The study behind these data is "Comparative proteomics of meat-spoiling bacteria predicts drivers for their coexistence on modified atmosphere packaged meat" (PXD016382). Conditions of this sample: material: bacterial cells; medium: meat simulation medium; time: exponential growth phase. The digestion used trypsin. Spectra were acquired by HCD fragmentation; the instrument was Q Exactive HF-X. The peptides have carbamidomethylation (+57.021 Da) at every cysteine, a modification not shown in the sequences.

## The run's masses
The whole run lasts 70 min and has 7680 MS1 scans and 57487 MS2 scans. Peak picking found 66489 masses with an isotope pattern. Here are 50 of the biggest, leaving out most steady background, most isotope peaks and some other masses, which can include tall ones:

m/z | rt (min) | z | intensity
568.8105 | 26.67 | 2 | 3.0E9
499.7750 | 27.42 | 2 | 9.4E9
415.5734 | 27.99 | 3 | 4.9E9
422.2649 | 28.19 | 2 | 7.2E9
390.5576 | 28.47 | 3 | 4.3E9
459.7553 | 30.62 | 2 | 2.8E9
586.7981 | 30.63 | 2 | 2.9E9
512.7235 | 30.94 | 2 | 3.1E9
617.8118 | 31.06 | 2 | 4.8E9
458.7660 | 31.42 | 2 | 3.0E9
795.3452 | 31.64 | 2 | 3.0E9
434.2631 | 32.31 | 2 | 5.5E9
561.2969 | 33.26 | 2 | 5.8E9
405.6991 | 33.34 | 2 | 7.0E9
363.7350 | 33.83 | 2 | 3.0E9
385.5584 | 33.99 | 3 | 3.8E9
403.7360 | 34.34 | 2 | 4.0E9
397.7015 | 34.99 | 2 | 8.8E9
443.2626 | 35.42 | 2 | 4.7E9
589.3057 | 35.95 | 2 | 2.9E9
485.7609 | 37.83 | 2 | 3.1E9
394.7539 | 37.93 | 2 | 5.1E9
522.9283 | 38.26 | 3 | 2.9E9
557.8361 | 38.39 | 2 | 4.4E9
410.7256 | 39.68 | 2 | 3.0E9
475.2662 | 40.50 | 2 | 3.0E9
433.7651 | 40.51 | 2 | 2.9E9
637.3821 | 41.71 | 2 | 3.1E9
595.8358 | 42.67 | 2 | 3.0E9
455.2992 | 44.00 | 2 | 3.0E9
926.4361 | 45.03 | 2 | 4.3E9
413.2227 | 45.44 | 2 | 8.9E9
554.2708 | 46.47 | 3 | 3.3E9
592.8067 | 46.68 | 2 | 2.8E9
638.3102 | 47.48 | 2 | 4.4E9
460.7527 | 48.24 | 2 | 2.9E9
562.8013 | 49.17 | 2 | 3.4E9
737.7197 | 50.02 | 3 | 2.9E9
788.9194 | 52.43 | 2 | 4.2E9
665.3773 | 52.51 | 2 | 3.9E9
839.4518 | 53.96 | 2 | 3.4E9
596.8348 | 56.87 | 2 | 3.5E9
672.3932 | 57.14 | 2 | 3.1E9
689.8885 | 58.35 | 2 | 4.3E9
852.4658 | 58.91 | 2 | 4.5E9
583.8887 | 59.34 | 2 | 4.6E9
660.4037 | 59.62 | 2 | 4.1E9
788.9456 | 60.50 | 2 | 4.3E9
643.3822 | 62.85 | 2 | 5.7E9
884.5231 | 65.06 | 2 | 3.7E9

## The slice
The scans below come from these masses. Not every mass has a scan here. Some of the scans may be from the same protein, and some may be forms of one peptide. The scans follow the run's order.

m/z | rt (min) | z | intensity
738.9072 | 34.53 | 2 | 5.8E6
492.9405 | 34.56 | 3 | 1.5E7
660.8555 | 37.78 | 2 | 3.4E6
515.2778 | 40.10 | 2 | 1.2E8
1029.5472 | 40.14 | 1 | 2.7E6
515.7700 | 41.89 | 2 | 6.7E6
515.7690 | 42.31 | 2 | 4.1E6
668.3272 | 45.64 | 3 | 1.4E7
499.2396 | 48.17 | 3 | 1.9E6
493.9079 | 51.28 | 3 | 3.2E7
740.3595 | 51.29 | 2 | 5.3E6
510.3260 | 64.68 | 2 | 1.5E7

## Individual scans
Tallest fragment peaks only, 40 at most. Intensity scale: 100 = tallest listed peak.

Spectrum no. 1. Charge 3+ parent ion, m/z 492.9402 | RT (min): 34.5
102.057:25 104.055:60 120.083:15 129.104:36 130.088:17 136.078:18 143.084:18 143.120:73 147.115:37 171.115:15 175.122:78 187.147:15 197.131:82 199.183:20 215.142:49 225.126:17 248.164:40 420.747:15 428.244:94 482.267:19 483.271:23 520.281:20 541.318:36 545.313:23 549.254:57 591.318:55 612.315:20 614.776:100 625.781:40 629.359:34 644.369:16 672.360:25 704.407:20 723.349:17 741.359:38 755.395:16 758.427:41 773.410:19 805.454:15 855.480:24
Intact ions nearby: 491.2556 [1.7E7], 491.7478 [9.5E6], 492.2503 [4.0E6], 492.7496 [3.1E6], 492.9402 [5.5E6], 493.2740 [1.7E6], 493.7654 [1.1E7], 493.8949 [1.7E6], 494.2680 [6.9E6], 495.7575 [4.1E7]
Annotated peaks: [(147.12, "y1 +K"), (248.16, "y2 +T"), (520.28, "y5 +NGT"), (591.32, "y6 +A"), (704.41, "y7 +I"), (805.45, "y8 +T"), (541.32, "b5"), (672.36, "b6 +M"), (773.41, "b7 +T"), (129.10, "y1-H2O"), (130.09, "y1-NH3"), (175.12, "b3-H2O^2"), (755.40, "b7-H2O"), (644.37, "a6"), (104.06, "immonium M")]
Proposed sequence: RIPSSMTIANGTTK - near certain

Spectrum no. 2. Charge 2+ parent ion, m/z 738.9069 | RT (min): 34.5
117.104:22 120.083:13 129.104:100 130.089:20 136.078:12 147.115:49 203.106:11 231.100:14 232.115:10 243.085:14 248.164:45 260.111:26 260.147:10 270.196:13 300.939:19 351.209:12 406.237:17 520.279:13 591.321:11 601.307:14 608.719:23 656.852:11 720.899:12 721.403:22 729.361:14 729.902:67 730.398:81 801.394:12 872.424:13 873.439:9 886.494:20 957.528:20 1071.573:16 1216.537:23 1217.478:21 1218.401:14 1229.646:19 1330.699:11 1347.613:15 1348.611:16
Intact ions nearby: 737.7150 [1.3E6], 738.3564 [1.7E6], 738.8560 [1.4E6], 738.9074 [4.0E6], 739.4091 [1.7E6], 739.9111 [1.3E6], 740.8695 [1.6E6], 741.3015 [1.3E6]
The same neutral mass as scan 1, at another charge and at about the same time. Recurring here: that scan's y1, y2, y5 and y6.
Annotated peaks: [(147.12, "y1 +K"), (248.16, "y2 +T"), (406.24, "y4 +GT"), (520.28, "y5 +N"), (591.32, "y6 +A"), (270.20, "b2 +RI"), (886.49, "b8"), (957.53, "b9 +A"), (1071.57, "b10 +N"), (1229.65, "b12 +GT"), (1330.70, "b13 +T"), (129.10, "y1-H2O"), (130.09, "y1-NH3"), (656.85, "b13-H2O^2"), (729.90, "precursor-H2O^2"), (730.40, "precursor-NH3^2")]
Proposed sequence: RIPSSMTIANGTTK - very likely

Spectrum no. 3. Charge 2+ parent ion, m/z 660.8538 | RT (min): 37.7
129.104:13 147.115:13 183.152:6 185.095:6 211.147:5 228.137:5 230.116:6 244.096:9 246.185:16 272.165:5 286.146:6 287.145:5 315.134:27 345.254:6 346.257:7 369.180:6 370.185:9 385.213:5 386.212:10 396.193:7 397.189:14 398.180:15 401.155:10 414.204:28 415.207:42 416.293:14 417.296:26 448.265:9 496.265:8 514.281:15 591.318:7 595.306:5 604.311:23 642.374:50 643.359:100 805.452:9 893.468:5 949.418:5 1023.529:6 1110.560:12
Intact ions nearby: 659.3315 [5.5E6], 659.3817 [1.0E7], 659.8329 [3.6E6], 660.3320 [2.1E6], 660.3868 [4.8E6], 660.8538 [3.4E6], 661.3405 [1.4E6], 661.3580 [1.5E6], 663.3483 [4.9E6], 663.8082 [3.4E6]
Against scan 1, this peptide measures about 156.11 Da lighter. The peaks in common include that scan's y1, y6 and y8. Moved by the same mass: that scan's b5 to 385.21 (b4 here).
Annotated peaks: [(147.12, "y1 +K"), (591.32, "y6"), (805.45, "y8 +TI"), (1023.53, "y10 +SM"), (1110.56, "y11 +S"), (604.31, "y12^2 +P"), (211.15, "b2 +IP"), (385.21, "b4 +SS"), (129.10, "y1-H2O"), (595.31, "y12-H2O^2"), (183.15, "a2")]
Proposed sequence: IPSSMTIANGTTK - near certain

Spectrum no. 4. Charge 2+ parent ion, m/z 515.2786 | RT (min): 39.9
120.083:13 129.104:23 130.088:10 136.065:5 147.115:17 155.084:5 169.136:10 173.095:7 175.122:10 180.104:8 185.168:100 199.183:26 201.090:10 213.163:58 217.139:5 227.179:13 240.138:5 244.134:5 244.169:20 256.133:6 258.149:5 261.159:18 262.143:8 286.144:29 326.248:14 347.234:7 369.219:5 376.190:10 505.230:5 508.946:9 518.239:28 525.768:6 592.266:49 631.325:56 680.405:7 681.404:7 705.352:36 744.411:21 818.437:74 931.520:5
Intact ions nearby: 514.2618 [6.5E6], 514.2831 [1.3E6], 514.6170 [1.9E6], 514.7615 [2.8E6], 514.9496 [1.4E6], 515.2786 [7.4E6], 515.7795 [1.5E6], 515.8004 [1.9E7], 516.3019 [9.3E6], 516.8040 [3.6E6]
Annotated peaks: [(175.12, "y1 +R"), (518.24, "y4 +NND"), (631.33, "y5 +L"), (744.41, "y6 +L"), (286.14, "b3 +GDL"), (258.15, "a3")]
Proposed sequence: GDLLLNNDR - near certain

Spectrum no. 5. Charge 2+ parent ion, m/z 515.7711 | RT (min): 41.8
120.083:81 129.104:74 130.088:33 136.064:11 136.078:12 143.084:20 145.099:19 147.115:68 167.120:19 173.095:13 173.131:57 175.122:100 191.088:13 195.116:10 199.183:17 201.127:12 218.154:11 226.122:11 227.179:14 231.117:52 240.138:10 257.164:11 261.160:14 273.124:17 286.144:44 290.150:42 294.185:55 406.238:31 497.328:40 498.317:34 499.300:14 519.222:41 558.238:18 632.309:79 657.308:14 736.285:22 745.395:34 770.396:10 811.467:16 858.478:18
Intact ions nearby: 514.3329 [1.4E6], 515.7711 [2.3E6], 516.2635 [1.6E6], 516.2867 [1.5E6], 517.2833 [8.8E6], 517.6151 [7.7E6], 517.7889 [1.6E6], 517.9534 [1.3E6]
Relative to scan 4, the neutral mass is about 0.99 Da heavier. The peaks in common include scan 4's b3 and y1. Moved by the same mass: scan 4's y4 to 519.22, y5 to 632.31, y6 to 745.40.
Annotated peaks: [(175.12, "y1 +R"), (290.15, "y2 +D"), (519.22, "y4 +NN(+0.98)"), (632.31, "y5 +L"), (745.40, "y6 +L"), (858.48, "y7 +L"), (286.14, "b3 +GDL"), (273.12, "y2-NH3")]
Proposed sequence: GDLLLNN(+0.98)DR - very likely

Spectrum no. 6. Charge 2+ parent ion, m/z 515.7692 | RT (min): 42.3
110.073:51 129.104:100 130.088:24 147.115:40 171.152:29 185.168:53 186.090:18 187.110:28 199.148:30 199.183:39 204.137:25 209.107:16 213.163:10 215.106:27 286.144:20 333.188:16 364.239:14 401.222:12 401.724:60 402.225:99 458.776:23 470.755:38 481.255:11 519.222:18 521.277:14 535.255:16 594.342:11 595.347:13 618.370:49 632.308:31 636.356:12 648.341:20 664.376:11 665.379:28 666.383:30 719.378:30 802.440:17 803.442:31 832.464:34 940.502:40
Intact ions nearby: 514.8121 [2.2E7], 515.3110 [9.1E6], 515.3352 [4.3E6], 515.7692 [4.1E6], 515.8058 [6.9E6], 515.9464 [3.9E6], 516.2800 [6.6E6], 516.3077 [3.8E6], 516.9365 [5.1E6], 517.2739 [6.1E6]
Annotated peaks: [(519.22, "y4"), (632.31, "y5 +L"), (286.14, "b3 +GDL")]
Proposed sequence: GDLLLN(+0.98)NDR - long shot; else GDLLLNN(+0.98)DR - long shot
Same sequence; the site is what is uncertain.

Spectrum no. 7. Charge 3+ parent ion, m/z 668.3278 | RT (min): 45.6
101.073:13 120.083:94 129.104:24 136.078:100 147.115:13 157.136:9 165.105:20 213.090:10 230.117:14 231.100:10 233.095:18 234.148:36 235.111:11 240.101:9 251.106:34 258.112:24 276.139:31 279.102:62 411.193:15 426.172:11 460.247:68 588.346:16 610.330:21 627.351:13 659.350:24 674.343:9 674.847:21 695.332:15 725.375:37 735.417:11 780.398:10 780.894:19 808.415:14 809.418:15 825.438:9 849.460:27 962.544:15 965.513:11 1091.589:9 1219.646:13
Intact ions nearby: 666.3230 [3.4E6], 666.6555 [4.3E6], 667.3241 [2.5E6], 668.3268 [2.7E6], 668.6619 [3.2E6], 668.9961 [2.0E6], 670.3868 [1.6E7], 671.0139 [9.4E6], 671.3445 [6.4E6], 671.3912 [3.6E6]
Annotated peaks: [(147.12, "y1 +K"), (234.15, "y2 +S"), (460.25, "y4 +PE"), (588.35, "y5 +K"), (735.42, "y6 +F"), (849.46, "y7 +N"), (962.54, "y8 +I"), (1091.59, "y9 +E"), (1219.65, "y11 +GA"), (610.33, "y11^2"), (674.85, "y12^2 +E"), (725.38, "y13^2 +T"), (279.10, "b2 +YD"), (426.17, "b3 +F"), (129.10, "y1-H2O"), (780.40, "y14-H2O^2"), (780.89, "y14-NH3^2"), (251.11, "a2"), (213.09, "int. TE-H2O"), (230.12, "int. QT"), (231.10, "int. TE"), (240.10, "int. EGA-H2O"), (258.11, "int. EGA"), (276.14, "int. FQ"), (101.07, "immonium Q"), (120.08, "immonium F"), (136.08, "immonium Y")]
Proposed sequence: YDFQTEGAEINFKPESK - near certain

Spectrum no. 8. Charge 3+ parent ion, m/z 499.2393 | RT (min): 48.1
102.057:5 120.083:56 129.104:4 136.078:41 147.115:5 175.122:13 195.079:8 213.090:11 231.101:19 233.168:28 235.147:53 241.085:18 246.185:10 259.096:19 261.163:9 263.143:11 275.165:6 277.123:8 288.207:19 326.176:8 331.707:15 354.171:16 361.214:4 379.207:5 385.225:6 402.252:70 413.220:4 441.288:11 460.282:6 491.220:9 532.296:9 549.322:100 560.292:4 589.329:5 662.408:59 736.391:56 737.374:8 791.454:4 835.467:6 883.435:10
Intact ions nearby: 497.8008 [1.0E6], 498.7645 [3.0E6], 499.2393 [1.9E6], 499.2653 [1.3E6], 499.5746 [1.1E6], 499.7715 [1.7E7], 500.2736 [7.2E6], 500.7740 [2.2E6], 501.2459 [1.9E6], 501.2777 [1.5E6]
Annotated peaks: [(175.12, "y1 +R"), (288.21, "y2 +L"), (136.08, "immonium Y")]
Proposed sequence: MQYVDM(+15.99)HTWLR - toss-up; else M(+15.99)QYVDMHTWLR - long shot
Same sequence; the site is what is uncertain.

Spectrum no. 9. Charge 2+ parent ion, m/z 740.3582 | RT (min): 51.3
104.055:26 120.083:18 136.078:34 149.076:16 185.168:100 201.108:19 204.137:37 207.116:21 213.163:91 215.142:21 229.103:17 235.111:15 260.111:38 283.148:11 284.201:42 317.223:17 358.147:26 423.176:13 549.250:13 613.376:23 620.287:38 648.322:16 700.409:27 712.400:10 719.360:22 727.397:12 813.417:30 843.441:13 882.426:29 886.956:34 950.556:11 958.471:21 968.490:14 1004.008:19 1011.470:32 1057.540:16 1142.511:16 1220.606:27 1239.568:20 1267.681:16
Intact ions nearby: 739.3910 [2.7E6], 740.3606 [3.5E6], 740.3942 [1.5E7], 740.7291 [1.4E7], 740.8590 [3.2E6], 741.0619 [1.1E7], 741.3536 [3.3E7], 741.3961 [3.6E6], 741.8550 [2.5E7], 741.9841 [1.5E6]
Annotated peaks: [(712.40, "y5"), (843.44, "y6 +M"), (958.47, "y7 +D"), (1057.54, "y8 +V"), (1220.61, "y9 +Y"), (260.11, "b2 +MQ"), (423.18, "b3 +Y"), (104.06, "immonium M"), (136.08, "immonium Y")]
Proposed sequence: MQYVDMHTWLR - near certain
Likely co-fragmented peptide: ELPMEYAVEMNR, 2+, precursor 741.36. Ions: y4 549.25, y5 648.32, y6 719.36, y7 882.43, y8 1011.47, y9 1142.51, y10 1239.57

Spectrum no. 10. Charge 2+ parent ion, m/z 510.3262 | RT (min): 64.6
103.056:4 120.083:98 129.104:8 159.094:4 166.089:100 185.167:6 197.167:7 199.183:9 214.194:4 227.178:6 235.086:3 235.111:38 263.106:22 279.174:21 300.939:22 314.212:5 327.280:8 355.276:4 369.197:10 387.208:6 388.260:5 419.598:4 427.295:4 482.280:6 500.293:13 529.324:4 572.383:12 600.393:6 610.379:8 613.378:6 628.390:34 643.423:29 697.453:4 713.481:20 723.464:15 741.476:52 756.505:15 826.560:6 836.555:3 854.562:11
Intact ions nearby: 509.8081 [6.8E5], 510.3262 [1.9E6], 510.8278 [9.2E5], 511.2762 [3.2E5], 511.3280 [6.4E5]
Annotated peaks: [(166.09, "y1 +F"), (279.17, "y2 +I"), (529.32, "b4"), (628.39, "b5 +V"), (741.48, "b6 +L"), (854.56, "b7 +I"), (610.38, "b5-H2O"), (723.46, "b6-H2O"), (836.56, "b7-H2O"), (214.19, "a2"), (600.39, "a5"), (713.48, "a6"), (199.18, "int. LI-CO"), (227.18, "int. LI"), (314.21, "int. TVL"), (369.20, "int. WTV-H2O"), (387.21, "int. WTV"), (427.30, "int. TVLI"), (500.29, "int. IWTV"), (120.08, "immonium F"), (159.09, "immonium W")]
Proposed sequence: KIWTVLIF - toss-up

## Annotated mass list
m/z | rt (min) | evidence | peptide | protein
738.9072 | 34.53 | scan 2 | RIPSSMTIANGTTK | asnB
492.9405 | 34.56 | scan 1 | RIPSSMTIANGTTK | asnB
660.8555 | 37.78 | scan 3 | IPSSMTIANGTTK | asnB
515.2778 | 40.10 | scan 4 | GDLLLNNDR | asnB
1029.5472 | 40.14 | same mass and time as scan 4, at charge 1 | GDLLLNNDR | asnB
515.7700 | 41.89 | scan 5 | GDLLLNN(+0.98)DR | asnB
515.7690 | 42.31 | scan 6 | GDLLLN(+0.98)NDR (only a guess) | asnB, if the peptide is right
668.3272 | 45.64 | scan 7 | YDFQTEGAEINFKPESK | asnB
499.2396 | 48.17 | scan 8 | MQYVDM(+15.99)HTWLR (uncertain) | asnB, if the peptide is right
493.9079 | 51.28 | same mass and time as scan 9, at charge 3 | MQYVDMHTWLR | asnB
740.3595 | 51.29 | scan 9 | MQYVDMHTWLR | asnB
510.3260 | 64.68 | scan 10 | KIWTVLIF (uncertain) | asnB, if the peptide is right

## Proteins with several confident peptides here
- Scans 1, 2, 3, 4, 5, 7 and 9: 5 peptides of asparagine synthase (glutamine-hydrolyzing) (asnB, A0A1D2LRT6). These scans cover residues 468-487, 511-524 and 617-633 of its 633 residues. Scans 6, 8 and 10 may belong here too.